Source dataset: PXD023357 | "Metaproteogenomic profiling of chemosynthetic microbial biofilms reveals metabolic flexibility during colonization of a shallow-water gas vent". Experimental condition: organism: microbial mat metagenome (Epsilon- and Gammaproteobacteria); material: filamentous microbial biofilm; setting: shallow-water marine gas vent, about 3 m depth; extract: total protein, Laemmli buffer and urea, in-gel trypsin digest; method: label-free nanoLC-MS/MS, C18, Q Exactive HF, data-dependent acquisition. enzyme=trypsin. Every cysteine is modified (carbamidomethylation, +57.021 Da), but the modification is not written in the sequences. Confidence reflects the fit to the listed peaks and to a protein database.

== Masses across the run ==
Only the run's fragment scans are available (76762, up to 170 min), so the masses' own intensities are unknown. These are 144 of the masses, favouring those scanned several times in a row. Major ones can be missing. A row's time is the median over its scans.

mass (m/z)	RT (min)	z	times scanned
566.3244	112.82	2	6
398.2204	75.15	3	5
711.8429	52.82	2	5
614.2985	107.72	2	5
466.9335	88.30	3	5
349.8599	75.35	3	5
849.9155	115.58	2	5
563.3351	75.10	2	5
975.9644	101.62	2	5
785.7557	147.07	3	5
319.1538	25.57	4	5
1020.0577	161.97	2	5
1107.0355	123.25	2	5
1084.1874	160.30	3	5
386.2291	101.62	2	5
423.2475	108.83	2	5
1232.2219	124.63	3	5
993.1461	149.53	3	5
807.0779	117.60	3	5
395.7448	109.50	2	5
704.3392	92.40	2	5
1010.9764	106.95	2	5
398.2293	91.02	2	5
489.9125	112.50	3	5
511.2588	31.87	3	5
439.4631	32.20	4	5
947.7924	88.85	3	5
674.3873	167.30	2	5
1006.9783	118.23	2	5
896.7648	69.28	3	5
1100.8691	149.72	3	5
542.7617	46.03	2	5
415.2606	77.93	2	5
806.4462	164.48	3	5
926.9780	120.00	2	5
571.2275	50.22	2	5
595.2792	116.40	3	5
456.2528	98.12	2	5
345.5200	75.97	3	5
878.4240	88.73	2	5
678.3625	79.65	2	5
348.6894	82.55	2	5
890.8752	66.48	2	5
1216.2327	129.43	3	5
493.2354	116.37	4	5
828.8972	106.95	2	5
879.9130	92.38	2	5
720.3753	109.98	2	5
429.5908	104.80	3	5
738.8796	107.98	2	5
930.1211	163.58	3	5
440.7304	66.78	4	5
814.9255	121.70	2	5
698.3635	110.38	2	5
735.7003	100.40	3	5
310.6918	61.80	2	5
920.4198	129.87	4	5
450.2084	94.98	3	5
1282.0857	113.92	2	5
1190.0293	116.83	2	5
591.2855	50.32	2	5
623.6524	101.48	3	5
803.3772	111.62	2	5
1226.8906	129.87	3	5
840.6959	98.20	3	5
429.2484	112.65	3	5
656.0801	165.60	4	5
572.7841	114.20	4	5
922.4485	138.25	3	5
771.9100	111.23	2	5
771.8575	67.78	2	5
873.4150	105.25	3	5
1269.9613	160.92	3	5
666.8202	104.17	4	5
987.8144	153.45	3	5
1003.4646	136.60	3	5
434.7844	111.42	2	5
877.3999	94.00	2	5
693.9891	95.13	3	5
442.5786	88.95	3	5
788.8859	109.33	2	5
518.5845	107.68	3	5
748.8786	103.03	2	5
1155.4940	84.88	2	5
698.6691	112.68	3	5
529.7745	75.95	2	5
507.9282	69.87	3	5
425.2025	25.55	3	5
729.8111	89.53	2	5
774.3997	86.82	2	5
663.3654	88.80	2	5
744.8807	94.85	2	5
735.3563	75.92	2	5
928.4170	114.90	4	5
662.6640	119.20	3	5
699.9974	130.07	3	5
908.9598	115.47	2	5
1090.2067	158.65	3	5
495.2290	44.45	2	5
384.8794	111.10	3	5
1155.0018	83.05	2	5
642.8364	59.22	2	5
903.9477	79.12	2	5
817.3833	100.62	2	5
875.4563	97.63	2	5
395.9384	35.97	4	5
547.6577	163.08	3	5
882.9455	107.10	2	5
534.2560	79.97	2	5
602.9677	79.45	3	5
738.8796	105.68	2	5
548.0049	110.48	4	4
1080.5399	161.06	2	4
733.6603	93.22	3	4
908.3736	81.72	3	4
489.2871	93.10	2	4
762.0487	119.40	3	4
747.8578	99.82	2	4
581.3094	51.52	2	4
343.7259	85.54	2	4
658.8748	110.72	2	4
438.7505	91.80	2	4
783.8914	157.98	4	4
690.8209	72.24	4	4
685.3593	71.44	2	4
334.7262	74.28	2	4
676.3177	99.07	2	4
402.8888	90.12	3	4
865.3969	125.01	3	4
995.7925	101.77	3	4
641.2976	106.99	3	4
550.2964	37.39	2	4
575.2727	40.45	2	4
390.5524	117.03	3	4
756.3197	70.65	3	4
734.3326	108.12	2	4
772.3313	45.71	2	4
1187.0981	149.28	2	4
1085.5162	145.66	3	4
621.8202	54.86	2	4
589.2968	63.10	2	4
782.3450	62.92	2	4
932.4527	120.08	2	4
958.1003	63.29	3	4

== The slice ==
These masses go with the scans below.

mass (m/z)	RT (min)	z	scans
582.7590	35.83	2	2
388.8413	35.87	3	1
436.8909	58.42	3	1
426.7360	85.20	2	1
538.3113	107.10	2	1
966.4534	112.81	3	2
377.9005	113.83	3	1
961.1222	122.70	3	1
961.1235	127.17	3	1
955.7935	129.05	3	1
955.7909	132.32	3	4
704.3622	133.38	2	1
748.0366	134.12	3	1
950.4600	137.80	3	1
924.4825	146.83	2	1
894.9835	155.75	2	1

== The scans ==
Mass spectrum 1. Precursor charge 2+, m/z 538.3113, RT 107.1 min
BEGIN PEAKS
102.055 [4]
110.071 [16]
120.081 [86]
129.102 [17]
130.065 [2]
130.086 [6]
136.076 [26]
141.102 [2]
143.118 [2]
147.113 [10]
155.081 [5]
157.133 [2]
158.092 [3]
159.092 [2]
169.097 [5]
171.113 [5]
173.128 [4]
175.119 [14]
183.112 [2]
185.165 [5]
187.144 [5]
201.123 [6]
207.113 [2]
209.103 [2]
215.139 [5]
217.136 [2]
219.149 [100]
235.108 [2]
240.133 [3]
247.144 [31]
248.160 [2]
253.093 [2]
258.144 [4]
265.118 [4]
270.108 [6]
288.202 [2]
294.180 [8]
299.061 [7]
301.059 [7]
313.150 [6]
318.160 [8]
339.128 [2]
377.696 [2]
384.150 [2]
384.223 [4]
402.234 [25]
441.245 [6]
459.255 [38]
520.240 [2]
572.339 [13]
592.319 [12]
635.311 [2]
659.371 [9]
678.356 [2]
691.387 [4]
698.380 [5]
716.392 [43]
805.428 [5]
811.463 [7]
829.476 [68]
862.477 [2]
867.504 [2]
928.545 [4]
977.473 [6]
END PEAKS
Call: FVLGSIGPGTK
Conf.: 99%
Fragment matches: [(147.113, "y1"), (248.160, "y2"), (402.234, "y4"), (459.255, "y5"), (572.339, "y6"), (659.371, "y7"), (716.392, "y8"), (829.476, "y9"), (928.545, "y10"), (247.144, "b2"), (129.102, "y1-18"), (130.086, "y1-17"), (384.223, "y4-18"), (441.245, "y5-18"), (698.380, "y8-18"), (811.463, "y9-18"), (219.149, "a2"), (143.118, "internal LG-28"), (155.081, "internal GP"), (171.113, "internal LG"), (173.128, "internal SI-28"), (183.112, "internal SI-18"), (201.123, "internal SI"), (240.133, "internal LGS-18"), (258.144, "internal LGS"), (313.150, "internal GPGT"), (120.081, "Imm-F")]

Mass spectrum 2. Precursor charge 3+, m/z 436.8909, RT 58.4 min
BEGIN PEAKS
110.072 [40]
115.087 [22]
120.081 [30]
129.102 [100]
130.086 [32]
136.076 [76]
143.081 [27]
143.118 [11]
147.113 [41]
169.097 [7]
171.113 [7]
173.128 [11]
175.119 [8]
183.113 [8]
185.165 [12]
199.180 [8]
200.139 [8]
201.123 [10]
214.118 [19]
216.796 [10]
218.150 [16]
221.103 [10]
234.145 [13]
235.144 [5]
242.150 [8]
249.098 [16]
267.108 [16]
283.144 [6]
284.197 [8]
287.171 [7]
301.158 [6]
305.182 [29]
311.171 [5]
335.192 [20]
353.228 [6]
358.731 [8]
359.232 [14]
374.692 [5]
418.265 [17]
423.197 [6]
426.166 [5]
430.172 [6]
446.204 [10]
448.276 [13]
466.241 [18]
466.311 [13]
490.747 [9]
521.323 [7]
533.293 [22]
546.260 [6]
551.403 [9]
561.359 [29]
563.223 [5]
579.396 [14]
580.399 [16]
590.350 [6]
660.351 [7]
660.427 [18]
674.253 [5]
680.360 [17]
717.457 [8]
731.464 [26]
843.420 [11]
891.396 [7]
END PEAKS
Call: unidentified

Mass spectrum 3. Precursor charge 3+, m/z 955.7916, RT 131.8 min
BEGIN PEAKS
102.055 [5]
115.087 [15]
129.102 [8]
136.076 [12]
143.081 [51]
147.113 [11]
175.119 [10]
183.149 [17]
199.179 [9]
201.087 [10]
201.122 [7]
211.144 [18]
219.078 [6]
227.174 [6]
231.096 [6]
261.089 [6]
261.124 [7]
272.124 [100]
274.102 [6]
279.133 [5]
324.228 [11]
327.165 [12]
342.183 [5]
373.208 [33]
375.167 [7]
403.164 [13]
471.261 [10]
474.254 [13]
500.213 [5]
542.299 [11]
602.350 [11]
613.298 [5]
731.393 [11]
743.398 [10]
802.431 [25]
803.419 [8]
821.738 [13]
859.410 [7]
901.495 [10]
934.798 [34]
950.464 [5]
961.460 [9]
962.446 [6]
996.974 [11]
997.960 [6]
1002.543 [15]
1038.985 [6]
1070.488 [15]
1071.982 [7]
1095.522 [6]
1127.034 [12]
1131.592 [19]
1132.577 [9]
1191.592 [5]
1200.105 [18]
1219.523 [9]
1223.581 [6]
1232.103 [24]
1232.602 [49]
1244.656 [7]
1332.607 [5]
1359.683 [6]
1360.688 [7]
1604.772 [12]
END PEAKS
Call: AAEMPIIM(ox)ASTEGGMDIETVAEKTPEK
Conf.: 99%
Fragment matches: [(147.113, "y1"), (373.208, "y3"), (474.254, "y4"), (602.350, "y5"), (731.393, "y6"), (802.431, "y7"), (901.495, "y8"), (1002.543, "y9"), (1131.592, "y10"), (1244.656, "y11"), (1359.683, "y12"), (1604.772, "y15"), (961.460, "y18^2"), (996.974, "y19^2"), (1070.488, "y20^2"), (1127.034, "y21^2"), (1232.103, "y23^2"), (143.081, "b2"), (272.124, "b3"), (403.164, "b4"), (500.213, "b5"), (613.298, "b6"), (129.102, "y1-18"), (1200.105, "y23-64^2"), (1223.581, "y23-17^2"), (115.087, "a2"), (375.167, "a4"), (183.149, "internal PI-28"), (199.179, "internal II-28"), (201.087, "internal AE"), (201.122, "internal TV"), (211.144, "internal PI"), (219.078, "internal M(ox)A"), (227.174, "internal II"), (231.096, "internal TE"), (261.089, "internal EM"), (261.124, "internal IM(ox)"), (324.228, "internal PII"), (342.183, "internal MPI"), (471.261, "internal PIIM(ox)"), (542.299, "internal PIIM(ox)A"), (102.055, "Imm-E"), (1232.602, "y23^2 13C"), (1360.688, "y12 13C")]

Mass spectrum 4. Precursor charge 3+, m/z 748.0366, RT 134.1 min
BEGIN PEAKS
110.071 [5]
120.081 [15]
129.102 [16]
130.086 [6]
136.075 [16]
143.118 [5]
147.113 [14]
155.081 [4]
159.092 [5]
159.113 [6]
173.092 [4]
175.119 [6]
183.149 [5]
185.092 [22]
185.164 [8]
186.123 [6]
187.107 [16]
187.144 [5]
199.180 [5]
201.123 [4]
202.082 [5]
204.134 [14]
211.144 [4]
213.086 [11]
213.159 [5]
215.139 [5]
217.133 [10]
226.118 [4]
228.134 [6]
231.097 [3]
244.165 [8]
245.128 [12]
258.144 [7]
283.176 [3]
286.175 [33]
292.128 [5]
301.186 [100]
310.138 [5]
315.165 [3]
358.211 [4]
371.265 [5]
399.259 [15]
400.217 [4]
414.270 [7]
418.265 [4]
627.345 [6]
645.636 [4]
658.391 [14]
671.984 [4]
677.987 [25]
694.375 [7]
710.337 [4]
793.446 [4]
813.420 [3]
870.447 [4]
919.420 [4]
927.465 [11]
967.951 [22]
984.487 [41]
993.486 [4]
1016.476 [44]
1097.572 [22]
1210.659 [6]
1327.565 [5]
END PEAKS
Call: no reliable match

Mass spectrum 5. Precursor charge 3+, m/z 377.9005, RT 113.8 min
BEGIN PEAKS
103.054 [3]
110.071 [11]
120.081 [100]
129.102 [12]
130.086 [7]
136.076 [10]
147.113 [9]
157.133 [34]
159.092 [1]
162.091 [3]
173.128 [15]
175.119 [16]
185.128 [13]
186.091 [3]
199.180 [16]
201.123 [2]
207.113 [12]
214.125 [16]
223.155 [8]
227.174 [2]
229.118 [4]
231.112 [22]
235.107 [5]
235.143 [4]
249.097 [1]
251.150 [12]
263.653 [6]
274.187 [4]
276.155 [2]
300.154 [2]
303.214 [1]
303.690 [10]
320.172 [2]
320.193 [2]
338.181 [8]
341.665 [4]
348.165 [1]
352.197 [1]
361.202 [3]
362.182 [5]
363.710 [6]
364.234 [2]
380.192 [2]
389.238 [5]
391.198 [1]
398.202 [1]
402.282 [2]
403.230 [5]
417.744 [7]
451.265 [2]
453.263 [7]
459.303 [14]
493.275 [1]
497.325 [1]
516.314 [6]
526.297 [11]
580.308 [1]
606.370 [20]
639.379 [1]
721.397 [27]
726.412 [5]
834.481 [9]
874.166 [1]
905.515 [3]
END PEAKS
Call: IIALDFGVKR
Conf.: 99%
Fragment matches: [(175.119, "y1"), (303.214, "y2"), (402.282, "y3"), (459.303, "y4"), (606.370, "y5"), (303.690, "y5^2"), (721.397, "y6"), (361.202, "y6^2"), (834.481, "y7"), (417.744, "y7^2"), (905.515, "y8"), (453.263, "y8^2"), (227.174, "b2"), (352.197, "y6-18^2"), (199.180, "a2"), (157.133, "internal IA-28"), (185.128, "internal IA"), (201.123, "internal LD-28"), (229.118, "internal LD"), (300.154, "internal ALD"), (120.081, "Imm-F")]

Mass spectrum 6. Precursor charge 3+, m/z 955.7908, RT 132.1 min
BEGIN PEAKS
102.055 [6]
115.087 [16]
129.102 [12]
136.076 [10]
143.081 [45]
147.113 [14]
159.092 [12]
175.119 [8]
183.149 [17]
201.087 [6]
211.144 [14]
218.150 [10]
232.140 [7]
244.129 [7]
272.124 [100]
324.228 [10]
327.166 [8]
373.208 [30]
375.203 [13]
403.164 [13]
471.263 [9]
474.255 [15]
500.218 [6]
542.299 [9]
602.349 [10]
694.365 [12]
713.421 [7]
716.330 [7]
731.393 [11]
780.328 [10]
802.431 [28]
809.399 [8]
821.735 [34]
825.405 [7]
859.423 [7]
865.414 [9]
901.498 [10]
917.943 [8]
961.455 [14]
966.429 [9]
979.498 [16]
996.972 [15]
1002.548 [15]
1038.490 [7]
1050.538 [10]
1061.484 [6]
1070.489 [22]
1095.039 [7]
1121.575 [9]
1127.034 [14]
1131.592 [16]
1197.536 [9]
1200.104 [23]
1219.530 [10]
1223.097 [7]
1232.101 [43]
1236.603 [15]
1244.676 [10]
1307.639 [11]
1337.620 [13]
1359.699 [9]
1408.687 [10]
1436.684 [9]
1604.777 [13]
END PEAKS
The same precursor as scan 3 and at about the same time. The peaks in common include scan 3's y11, y12, y15, y18^2, y19^2, y20^2, y21^2 and y23^2.
Call: AAEMPIIM(ox)ASTEGGMDIETVAEKTPEK
Conf.: 99%
Fragment matches: [(147.113, "y1"), (373.208, "y3"), (474.255, "y4"), (602.349, "y5"), (731.393, "y6"), (802.431, "y7"), (901.498, "y8"), (1002.548, "y9"), (1131.592, "y10"), (1244.676, "y11"), (1359.699, "y12"), (1604.777, "y15"), (917.943, "y17^2"), (961.455, "y18^2"), (996.972, "y19^2"), (1070.489, "y20^2"), (1127.034, "y21^2"), (1232.101, "y23^2"), (865.414, "y24^3"), (143.081, "b2"), (272.124, "b3"), (403.164, "b4"), (500.218, "b5"), (129.102, "y1-18"), (1038.490, "y20-64^2"), (1061.484, "y20-18^2"), (1095.039, "y21-64^2"), (1200.104, "y23-64^2"), (1223.097, "y23-18^2"), (115.087, "a2"), (244.129, "a3"), (183.149, "internal PI-28"), (201.087, "internal AE"), (211.144, "internal PI"), (324.228, "internal PII"), (471.263, "internal PIIM(ox)"), (542.299, "internal PIIM(ox)A"), (102.055, "Imm-E")]

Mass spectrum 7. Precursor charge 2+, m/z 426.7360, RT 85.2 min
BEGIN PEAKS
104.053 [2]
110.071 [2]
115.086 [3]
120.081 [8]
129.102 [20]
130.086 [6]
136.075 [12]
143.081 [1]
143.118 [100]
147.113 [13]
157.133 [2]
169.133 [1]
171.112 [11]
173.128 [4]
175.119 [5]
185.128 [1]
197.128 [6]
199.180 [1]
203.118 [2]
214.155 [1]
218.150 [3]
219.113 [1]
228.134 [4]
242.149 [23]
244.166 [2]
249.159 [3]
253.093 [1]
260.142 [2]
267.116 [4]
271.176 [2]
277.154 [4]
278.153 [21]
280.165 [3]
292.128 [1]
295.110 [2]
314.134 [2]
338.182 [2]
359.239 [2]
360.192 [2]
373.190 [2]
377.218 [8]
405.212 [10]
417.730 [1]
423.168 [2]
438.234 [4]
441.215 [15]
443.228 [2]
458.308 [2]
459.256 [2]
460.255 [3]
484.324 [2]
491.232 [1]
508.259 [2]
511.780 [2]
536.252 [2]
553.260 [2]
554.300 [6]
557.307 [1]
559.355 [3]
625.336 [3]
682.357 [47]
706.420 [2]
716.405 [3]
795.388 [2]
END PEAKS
Call: GIGALYMK
Conf.: 95%
Fragment matches: [(147.113, "y1"), (278.153, "y2"), (441.215, "y3"), (554.300, "y4"), (625.336, "y5"), (682.357, "y6"), (171.112, "b2"), (228.134, "b3"), (129.102, "y1-18"), (130.086, "y1-17"), (260.142, "y2-18"), (557.307, "b6-18"), (143.118, "a2"), (417.730, "p-18^2"), (157.133, "internal AL-28"), (185.128, "internal AL"), (242.149, "internal IGA"), (249.159, "internal LY-28"), (267.116, "internal YM-28"), (277.154, "internal LY"), (295.110, "internal YM"), (405.212, "internal GALY"), (104.053, "Imm-M"), (136.075, "Imm-Y")]

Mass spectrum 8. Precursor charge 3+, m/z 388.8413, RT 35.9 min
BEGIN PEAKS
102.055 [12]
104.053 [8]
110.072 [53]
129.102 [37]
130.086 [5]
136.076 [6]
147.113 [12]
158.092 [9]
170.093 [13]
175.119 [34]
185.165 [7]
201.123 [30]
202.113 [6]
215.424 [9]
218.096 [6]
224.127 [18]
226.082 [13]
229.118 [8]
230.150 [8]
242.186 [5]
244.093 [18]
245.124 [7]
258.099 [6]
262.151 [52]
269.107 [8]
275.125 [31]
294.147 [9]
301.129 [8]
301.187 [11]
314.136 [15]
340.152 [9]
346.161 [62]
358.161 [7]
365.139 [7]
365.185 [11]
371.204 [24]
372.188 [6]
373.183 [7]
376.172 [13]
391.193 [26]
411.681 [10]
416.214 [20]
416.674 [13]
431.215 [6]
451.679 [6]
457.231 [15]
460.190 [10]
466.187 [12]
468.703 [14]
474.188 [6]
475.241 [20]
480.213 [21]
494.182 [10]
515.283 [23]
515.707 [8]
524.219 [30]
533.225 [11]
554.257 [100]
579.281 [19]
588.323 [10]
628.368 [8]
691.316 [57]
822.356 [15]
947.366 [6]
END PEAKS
Call: VENMHYESR
Conf.: 99%
Fragment matches: [(175.119, "y1"), (262.151, "y2"), (391.193, "y3"), (554.257, "y4"), (691.316, "y5"), (346.161, "y5^2"), (822.356, "y6"), (411.681, "y6^2"), (468.703, "y7^2"), (533.225, "y8^2"), (229.118, "b2"), (158.092, "y1-17"), (245.124, "y2-17"), (373.183, "y3-18"), (460.190, "y7-17^2"), (524.219, "y8-18^2"), (201.123, "a2"), (226.082, "internal EN-18"), (244.093, "internal EN"), (269.107, "internal MH"), (301.129, "internal HY"), (102.055, "Imm-E"), (104.053, "Imm-M"), (110.072, "Imm-H"), (136.076, "Imm-Y")]

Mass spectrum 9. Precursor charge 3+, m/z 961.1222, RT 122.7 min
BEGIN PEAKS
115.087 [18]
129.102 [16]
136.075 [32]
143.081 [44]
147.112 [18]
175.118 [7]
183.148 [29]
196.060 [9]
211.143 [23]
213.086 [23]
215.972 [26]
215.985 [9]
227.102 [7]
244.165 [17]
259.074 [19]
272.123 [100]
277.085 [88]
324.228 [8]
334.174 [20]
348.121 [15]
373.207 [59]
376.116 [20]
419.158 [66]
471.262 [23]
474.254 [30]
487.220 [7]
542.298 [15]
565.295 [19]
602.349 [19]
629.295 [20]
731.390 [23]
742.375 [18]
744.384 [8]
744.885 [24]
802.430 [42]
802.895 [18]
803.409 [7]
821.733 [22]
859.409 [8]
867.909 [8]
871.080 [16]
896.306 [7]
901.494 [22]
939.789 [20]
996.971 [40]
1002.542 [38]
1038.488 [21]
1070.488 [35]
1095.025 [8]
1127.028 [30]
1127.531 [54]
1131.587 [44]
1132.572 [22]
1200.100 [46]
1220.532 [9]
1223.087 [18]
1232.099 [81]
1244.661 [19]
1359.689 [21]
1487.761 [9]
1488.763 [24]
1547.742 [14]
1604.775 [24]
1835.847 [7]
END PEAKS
Compared with scan 3, the neutral mass is about 15.99 Da heavier. The peaks in common include scan 3's y10, y11, y12, y15, y19^2, y20^2, y21^2 and y23^2. Shifted by that mass: that scan's b4 to 419.158, b6 to 629.295.
Call: AAEM(ox)PIIM(ox)ASTEGGMDIETVAEKTPEK
Conf.: 99%
Fragment matches: [(147.112, "y1"), (373.207, "y3"), (474.254, "y4"), (602.349, "y5"), (731.390, "y6"), (802.430, "y7"), (901.494, "y8"), (1002.542, "y9"), (1131.587, "y10"), (1244.661, "y11"), (1359.689, "y12"), (1547.742, "y14"), (1604.775, "y15"), (802.895, "y15^2"), (996.971, "y19^2"), (1070.488, "y20^2"), (1127.028, "y21^2"), (1232.099, "y23^2"), (143.081, "b2"), (272.123, "b3"), (419.158, "b4"), (629.295, "b6"), (742.375, "b7"), (129.102, "y1-18"), (1038.488, "y20-64^2"), (1095.025, "y21-64^2"), (1200.100, "y23-64^2"), (1223.087, "y23-18^2"), (565.295, "b6-64"), (115.087, "a2"), (939.789, "p-64^3"), (183.148, "internal PI-28"), (211.143, "internal PI"), (227.102, "internal PE"), (259.074, "internal EM(ox)-18"), (277.085, "internal EM(ox)"), (324.228, "internal PII"), (348.121, "internal AEM(ox)"), (471.262, "internal M(ox)PII"), (487.220, "internal EM(ox)PI"), (542.298, "internal PIIM(ox)A"), (1127.531, "y21^2 13C")]

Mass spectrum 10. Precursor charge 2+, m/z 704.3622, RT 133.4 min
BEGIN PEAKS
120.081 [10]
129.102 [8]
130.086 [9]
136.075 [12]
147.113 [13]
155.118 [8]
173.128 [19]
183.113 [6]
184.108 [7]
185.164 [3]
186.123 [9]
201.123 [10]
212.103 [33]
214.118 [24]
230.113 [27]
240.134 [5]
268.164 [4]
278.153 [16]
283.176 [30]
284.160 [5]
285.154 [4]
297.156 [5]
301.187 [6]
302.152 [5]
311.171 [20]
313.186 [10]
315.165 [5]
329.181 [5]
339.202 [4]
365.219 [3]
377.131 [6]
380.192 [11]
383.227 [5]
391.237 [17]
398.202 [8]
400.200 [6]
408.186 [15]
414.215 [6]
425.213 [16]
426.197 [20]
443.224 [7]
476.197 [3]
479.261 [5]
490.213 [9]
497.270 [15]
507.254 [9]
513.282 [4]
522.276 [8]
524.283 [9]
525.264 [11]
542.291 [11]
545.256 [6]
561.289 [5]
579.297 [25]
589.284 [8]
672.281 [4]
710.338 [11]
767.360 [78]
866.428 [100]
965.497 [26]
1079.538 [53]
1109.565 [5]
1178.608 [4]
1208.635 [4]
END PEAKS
Call: no confident match

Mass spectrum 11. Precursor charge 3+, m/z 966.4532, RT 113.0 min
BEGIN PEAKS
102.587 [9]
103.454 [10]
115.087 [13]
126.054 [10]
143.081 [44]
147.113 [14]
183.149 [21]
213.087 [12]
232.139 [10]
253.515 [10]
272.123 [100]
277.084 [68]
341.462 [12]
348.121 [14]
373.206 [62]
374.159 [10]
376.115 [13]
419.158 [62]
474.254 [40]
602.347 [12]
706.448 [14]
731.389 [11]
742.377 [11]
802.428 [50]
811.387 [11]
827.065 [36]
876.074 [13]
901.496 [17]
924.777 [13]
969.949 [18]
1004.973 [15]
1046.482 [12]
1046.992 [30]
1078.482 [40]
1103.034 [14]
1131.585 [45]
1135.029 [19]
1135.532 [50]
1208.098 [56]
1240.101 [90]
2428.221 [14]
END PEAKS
Call: AAEM(ox)PIIMASTEGGM(diox)DIETVAEKTPEK
Conf.: 45%
Lower-ranked matches: AAEM(ox)PIIM(diox)ASTEGGMDIETVAEKTPEK 35%
These differ only in where the modification sits.
Fragment matches, taking the likeliest candidate: [(147.113, "y1"), (373.206, "y3"), (474.254, "y4"), (602.347, "y5"), (731.389, "y6"), (802.428, "y7"), (901.496, "y8"), (1131.585, "y10"), (1078.482, "y20^2"), (1135.029, "y21^2"), (1240.101, "y23^2"), (876.074, "y24^3"), (143.081, "b2"), (272.123, "b3"), (419.158, "b4"), (742.377, "b7"), (115.087, "a2"), (277.084, "internal EM(ox)"), (348.121, "internal AEM(ox)"), (1135.532, "y21^2 13C")]

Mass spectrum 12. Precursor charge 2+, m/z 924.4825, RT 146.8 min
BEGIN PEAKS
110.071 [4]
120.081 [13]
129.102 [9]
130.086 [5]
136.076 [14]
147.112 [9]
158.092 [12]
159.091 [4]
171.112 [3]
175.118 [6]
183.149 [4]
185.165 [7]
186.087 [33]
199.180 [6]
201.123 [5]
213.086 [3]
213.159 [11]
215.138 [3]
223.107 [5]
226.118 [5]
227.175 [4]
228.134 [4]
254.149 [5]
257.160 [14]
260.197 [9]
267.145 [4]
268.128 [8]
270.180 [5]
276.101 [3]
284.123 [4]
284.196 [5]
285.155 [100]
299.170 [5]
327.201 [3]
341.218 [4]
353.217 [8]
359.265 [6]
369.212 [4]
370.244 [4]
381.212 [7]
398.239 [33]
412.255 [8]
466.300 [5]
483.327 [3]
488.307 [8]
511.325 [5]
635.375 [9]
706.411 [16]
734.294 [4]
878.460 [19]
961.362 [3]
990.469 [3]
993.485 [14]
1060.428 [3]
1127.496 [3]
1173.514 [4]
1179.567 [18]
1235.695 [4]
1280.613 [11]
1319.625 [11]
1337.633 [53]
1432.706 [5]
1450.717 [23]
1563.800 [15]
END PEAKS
Call: NAVLLGTWDGN(deam)AFEVIK
Conf.: 98%
Fragment matches: [(147.112, "y1"), (260.197, "y2"), (359.265, "y3"), (488.307, "y4"), (635.375, "y5"), (706.411, "y6"), (878.460, "y8"), (993.485, "y9"), (1179.567, "y10"), (1280.613, "y11"), (1337.633, "y12"), (1450.717, "y13"), (1563.800, "y14"), (186.087, "b2"), (285.155, "b3"), (398.239, "b4"), (511.325, "b5"), (129.102, "y1-18"), (130.086, "y1-17"), (1319.625, "y12-18"), (1432.706, "y13-18"), (267.145, "b3-18"), (268.128, "b3-17"), (381.212, "b4-17"), (158.092, "a2"), (257.160, "a3"), (370.244, "a4"), (483.327, "a5"), (171.112, "internal AV"), (185.165, "internal VL-28"), (199.180, "internal LL-28"), (213.159, "internal VL"), (227.175, "internal LL"), (284.196, "internal AVL"), (120.081, "Imm-F"), (159.091, "Imm-W")]

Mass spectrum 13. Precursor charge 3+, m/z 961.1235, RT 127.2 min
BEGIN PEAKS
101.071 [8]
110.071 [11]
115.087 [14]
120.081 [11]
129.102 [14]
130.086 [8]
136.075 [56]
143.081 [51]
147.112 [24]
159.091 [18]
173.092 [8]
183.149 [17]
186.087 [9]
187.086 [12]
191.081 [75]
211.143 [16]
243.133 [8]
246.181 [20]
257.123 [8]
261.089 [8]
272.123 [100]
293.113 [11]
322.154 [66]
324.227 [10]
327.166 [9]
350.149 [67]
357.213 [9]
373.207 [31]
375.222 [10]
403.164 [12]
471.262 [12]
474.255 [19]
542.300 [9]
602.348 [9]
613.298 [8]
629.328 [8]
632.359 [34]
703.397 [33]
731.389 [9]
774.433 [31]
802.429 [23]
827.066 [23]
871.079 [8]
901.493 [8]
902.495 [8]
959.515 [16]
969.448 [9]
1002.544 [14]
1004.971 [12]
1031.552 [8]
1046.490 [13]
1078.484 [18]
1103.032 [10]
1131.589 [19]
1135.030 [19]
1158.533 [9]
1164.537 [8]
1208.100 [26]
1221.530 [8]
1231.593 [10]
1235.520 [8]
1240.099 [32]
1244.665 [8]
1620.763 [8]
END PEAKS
The same precursor as scan 9, but 4 min later. A modification may sit on another residue here, which would move the fragments between the two sites. Shared peaks include scan 9's y4, y5, y6, y7, y8, y9, y10 and y11.
Call: AAEMPIIM(ox)ASTEGGM(ox)DIETVAEKTPEK
Conf.: 99%
Fragment matches: [(147.112, "y1"), (373.207, "y3"), (474.255, "y4"), (602.348, "y5"), (731.389, "y6"), (802.429, "y7"), (901.493, "y8"), (1002.544, "y9"), (1131.589, "y10"), (1244.665, "y11"), (1620.763, "y15"), (969.448, "y18^2"), (1004.971, "y19^2"), (1078.484, "y20^2"), (1135.030, "y21^2"), (1240.099, "y23^2"), (143.081, "b2"), (272.123, "b3"), (403.164, "b4"), (613.298, "b6"), (129.102, "y1-18"), (130.086, "y1-17"), (1046.490, "y20-64^2"), (1103.032, "y21-64^2"), (1208.100, "y23-64^2"), (1231.593, "y23-17^2"), (115.087, "a2"), (324.227, "internal PII"), (471.262, "internal PIIM(ox)"), (542.300, "internal PIIM(ox)A"), (629.328, "internal PIIM(ox)AS"), (902.495, "y8 13C")]

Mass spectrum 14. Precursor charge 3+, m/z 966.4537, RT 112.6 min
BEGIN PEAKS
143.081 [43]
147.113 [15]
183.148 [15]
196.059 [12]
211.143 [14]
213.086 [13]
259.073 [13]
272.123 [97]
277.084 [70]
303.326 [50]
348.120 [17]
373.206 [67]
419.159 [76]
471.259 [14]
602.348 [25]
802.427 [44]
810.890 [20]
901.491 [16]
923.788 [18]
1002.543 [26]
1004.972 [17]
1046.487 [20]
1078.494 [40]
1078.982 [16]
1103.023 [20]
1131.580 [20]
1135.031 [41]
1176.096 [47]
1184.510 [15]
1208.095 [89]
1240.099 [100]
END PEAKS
Call: AAEM(ox)PIIMASTEGGM(diox)DIETVAEKTPEK
Conf.: 20%
Lower-ranked matches: AAEM(ox)PIIM(diox)ASTEGGMDIETVAEKTPEK 15%
These differ only in where the modification sits.
Fragment matches, taking the likeliest candidate: [(147.113, "y1"), (373.206, "y3"), (602.348, "y5"), (802.427, "y7"), (901.491, "y8"), (1002.543, "y9"), (1131.580, "y10"), (1078.494, "y20^2"), (1135.031, "y21^2"), (1240.099, "y23^2"), (143.081, "b2"), (272.123, "b3"), (419.159, "b4"), (183.148, "internal PI-28"), (211.143, "internal PI"), (259.073, "internal EM(ox)-18"), (277.084, "internal EM(ox)"), (348.120, "internal AEM(ox)"), (471.259, "internal M(ox)PII")]

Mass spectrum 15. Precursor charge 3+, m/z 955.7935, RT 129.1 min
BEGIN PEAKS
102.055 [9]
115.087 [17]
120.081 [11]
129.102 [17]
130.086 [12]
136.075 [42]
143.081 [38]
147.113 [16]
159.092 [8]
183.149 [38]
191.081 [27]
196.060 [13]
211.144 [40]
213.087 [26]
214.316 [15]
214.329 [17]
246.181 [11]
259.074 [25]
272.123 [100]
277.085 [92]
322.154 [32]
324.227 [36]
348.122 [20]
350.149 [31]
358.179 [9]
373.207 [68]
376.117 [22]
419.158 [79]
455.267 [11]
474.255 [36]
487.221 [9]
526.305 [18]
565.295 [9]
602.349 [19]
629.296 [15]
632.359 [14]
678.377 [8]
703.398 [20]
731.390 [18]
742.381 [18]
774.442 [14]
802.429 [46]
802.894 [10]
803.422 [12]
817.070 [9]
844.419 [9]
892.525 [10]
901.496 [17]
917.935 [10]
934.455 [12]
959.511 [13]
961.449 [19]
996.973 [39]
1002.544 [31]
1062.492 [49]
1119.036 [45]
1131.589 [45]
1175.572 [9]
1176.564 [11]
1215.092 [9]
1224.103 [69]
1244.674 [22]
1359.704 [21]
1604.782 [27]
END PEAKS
The same precursor as scan 3, but 3 min earlier. A modification may sit on another residue here, which would move the fragments between the two sites. The peaks in common include that scan's y8, y9, y10, y11, y12, y15, y18^2 and y19^2.
Call: AAEM(ox)PIIMASTEGGMDIETVAEKTPEK
Conf.: 99%
Fragment matches: [(147.113, "y1"), (373.207, "y3"), (474.255, "y4"), (602.349, "y5"), (731.390, "y6"), (802.429, "y7"), (901.496, "y8"), (1002.544, "y9"), (1131.589, "y10"), (1244.674, "y11"), (1359.704, "y12"), (1604.782, "y15"), (802.894, "y15^2"), (917.935, "y17^2"), (961.449, "y18^2"), (996.973, "y19^2"), (1062.492, "y20^2"), (1119.036, "y21^2"), (1175.572, "y22^2"), (1224.103, "y23^2"), (143.081, "b2"), (272.123, "b3"), (419.158, "b4"), (629.296, "b6"), (742.381, "b7"), (129.102, "y1-18"), (130.086, "y1-17"), (1215.092, "y23-18^2"), (565.295, "b6-64"), (678.377, "b7-64"), (115.087, "a2"), (934.455, "p-64^3"), (183.149, "internal PI-28"), (211.144, "internal PI"), (259.074, "internal EM(ox)-18"), (277.085, "internal EM(ox)"), (324.227, "internal PII"), (348.122, "internal AEM(ox)"), (358.179, "internal M(ox)PI"), (455.267, "internal PIIM"), (487.221, "internal EM(ox)PI"), (526.305, "internal PIIMA"), (102.055, "Imm-E")]

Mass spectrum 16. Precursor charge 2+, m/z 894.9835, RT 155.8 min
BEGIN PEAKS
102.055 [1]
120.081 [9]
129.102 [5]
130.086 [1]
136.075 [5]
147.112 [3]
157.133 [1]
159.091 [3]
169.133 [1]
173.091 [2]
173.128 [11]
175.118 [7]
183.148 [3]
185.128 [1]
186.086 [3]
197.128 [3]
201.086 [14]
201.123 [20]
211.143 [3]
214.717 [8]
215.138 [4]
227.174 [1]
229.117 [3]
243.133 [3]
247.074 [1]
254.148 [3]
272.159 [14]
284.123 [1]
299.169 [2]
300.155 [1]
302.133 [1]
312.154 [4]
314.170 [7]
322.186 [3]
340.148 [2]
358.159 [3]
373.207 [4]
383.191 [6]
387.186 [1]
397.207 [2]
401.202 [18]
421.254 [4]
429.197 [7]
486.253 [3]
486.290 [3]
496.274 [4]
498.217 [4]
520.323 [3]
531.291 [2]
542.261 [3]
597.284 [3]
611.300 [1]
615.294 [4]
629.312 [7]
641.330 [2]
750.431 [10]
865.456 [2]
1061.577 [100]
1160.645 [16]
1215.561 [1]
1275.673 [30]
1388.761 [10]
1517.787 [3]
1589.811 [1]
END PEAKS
Call: SLAEIDVPVDMVVVFR
Conf.: 99%
Fragment matches: [(175.118, "y1"), (322.186, "y2"), (421.254, "y3"), (520.323, "y4"), (750.431, "y6"), (865.456, "y7"), (1061.577, "y9"), (531.291, "y9^2"), (1160.645, "y10"), (1275.673, "y11"), (1388.761, "y12"), (1517.787, "y13"), (201.123, "b2"), (272.159, "b3"), (401.202, "b4"), (629.312, "b6"), (254.148, "b3-18"), (383.191, "b4-18"), (496.274, "b5-18"), (611.300, "b6-18"), (173.128, "a2"), (373.207, "a4"), (157.133, "internal LA-28"), (169.133, "internal VP-28"), (173.091, "internal AE-28"), (185.128, "internal LA"), (197.128, "internal VP"), (201.086, "internal AE"), (215.138, "internal EI-28"), (229.117, "internal ID"), (243.133, "internal EI"), (247.074, "internal DM"), (312.154, "internal DVP"), (314.170, "internal LAE"), (340.148, "internal EID-18"), (358.159, "internal EID"), (429.197, "internal AEID"), (542.261, "internal PVDMV"), (641.330, "internal PVDMVV"), (102.055, "Imm-E"), (120.081, "Imm-F")]

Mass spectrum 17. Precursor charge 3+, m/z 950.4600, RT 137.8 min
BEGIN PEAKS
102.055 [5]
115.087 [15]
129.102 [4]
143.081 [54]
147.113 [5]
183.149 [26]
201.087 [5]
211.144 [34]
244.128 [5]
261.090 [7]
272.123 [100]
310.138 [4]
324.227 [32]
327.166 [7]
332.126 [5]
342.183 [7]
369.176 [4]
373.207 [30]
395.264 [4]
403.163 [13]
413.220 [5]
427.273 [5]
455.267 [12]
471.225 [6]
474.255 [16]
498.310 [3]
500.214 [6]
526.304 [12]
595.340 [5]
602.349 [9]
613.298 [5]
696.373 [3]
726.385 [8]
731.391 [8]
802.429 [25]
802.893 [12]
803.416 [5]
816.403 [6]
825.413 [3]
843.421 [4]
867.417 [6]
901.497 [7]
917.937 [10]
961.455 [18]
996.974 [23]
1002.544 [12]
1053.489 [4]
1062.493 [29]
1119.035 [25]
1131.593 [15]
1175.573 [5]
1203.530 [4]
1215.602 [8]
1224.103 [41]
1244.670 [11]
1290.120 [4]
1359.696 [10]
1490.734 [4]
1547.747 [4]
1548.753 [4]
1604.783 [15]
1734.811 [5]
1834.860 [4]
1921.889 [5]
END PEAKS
Compared with scan 6, the neutral mass is about 15.99 Da lighter. Shared peaks include scan 6's y9, y10, y11, y12, y15, y17^2, y18^2 and y19^2. Moved by the same mass, divided by the ion's charge: that scan's y20^2 to 1062.493, y21^2 to 1119.035, y23^2 to 1224.103.
Call: AAEMPIIMASTEGGMDIETVAEKTPEK
Conf.: 99%
Fragment matches: [(147.113, "y1"), (373.207, "y3"), (474.255, "y4"), (602.349, "y5"), (731.391, "y6"), (802.429, "y7"), (901.497, "y8"), (1002.544, "y9"), (1131.593, "y10"), (1244.670, "y11"), (1359.696, "y12"), (1490.734, "y13"), (1547.747, "y14"), (1604.783, "y15"), (802.893, "y15^2"), (867.417, "y16^2"), (1834.860, "y17"), (917.937, "y17^2"), (1921.889, "y18"), (961.455, "y18^2"), (996.974, "y19^2"), (1062.493, "y20^2"), (1119.035, "y21^2"), (1175.573, "y22^2"), (1224.103, "y23^2"), (143.081, "b2"), (272.123, "b3"), (403.163, "b4"), (500.214, "b5"), (613.298, "b6"), (726.385, "b7"), (129.102, "y1-18"), (1053.489, "y20-18^2"), (115.087, "a2"), (244.128, "a3"), (183.149, "internal PI-28"), (201.087, "internal AE"), (211.144, "internal PI"), (261.090, "internal EM"), (324.227, "internal PII"), (332.126, "internal AEM"), (342.183, "internal MPI"), (455.267, "internal MPII"), (471.225, "internal EMPI"), (526.304, "internal PIIMA"), (102.055, "Imm-E"), (1548.753, "y14 13C")]

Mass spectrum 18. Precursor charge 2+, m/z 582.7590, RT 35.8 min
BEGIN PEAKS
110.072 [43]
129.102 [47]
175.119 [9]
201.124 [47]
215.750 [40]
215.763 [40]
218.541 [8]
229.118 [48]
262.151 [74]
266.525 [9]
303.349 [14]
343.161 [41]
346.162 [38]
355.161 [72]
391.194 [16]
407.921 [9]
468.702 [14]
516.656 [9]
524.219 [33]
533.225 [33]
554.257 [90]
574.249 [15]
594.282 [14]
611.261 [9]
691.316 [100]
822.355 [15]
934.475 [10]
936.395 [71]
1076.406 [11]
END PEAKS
The same neutral mass as scan 8, in a different charge state and at about the same time. The peaks in common include scan 8's y2, y3, y4, y5, y5^2, y6, y7^2 and y8^2.
Call: VENMHYESR
Conf.: 99%
Fragment matches: [(175.119, "y1"), (262.151, "y2"), (391.194, "y3"), (554.257, "y4"), (691.316, "y5"), (346.162, "y5^2"), (822.355, "y6"), (936.395, "y7"), (468.702, "y7^2"), (533.225, "y8^2"), (229.118, "b2"), (343.161, "b3"), (611.261, "b5"), (524.219, "y8-18^2"), (201.124, "a2"), (574.249, "p-17^2"), (110.072, "Imm-H")]

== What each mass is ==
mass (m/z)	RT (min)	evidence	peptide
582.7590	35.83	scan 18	VENMHYESR
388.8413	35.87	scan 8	VENMHYESR
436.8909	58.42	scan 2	not assigned
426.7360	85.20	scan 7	GIGALYMK
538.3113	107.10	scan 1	FVLGSIGPGTK
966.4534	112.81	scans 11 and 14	AAEM(ox)PIIMASTEGGM(diox)DIETVAEKTPEK (site uncertain)
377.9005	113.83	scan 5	IIALDFGVKR
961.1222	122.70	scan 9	AAEM(ox)PIIM(ox)ASTEGGMDIETVAEKTPEK
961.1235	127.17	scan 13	AAEMPIIM(ox)ASTEGGM(ox)DIETVAEKTPEK
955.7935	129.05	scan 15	AAEM(ox)PIIMASTEGGMDIETVAEKTPEK
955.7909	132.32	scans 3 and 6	AAEMPIIM(ox)ASTEGGMDIETVAEKTPEK
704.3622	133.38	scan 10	not assigned
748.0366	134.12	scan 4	not assigned
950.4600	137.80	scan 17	AAEMPIIMASTEGGMDIETVAEKTPEK
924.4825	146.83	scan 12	NAVLLGTWDGN(deam)AFEVIK
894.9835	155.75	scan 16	SLAEIDVPVDMVVVFR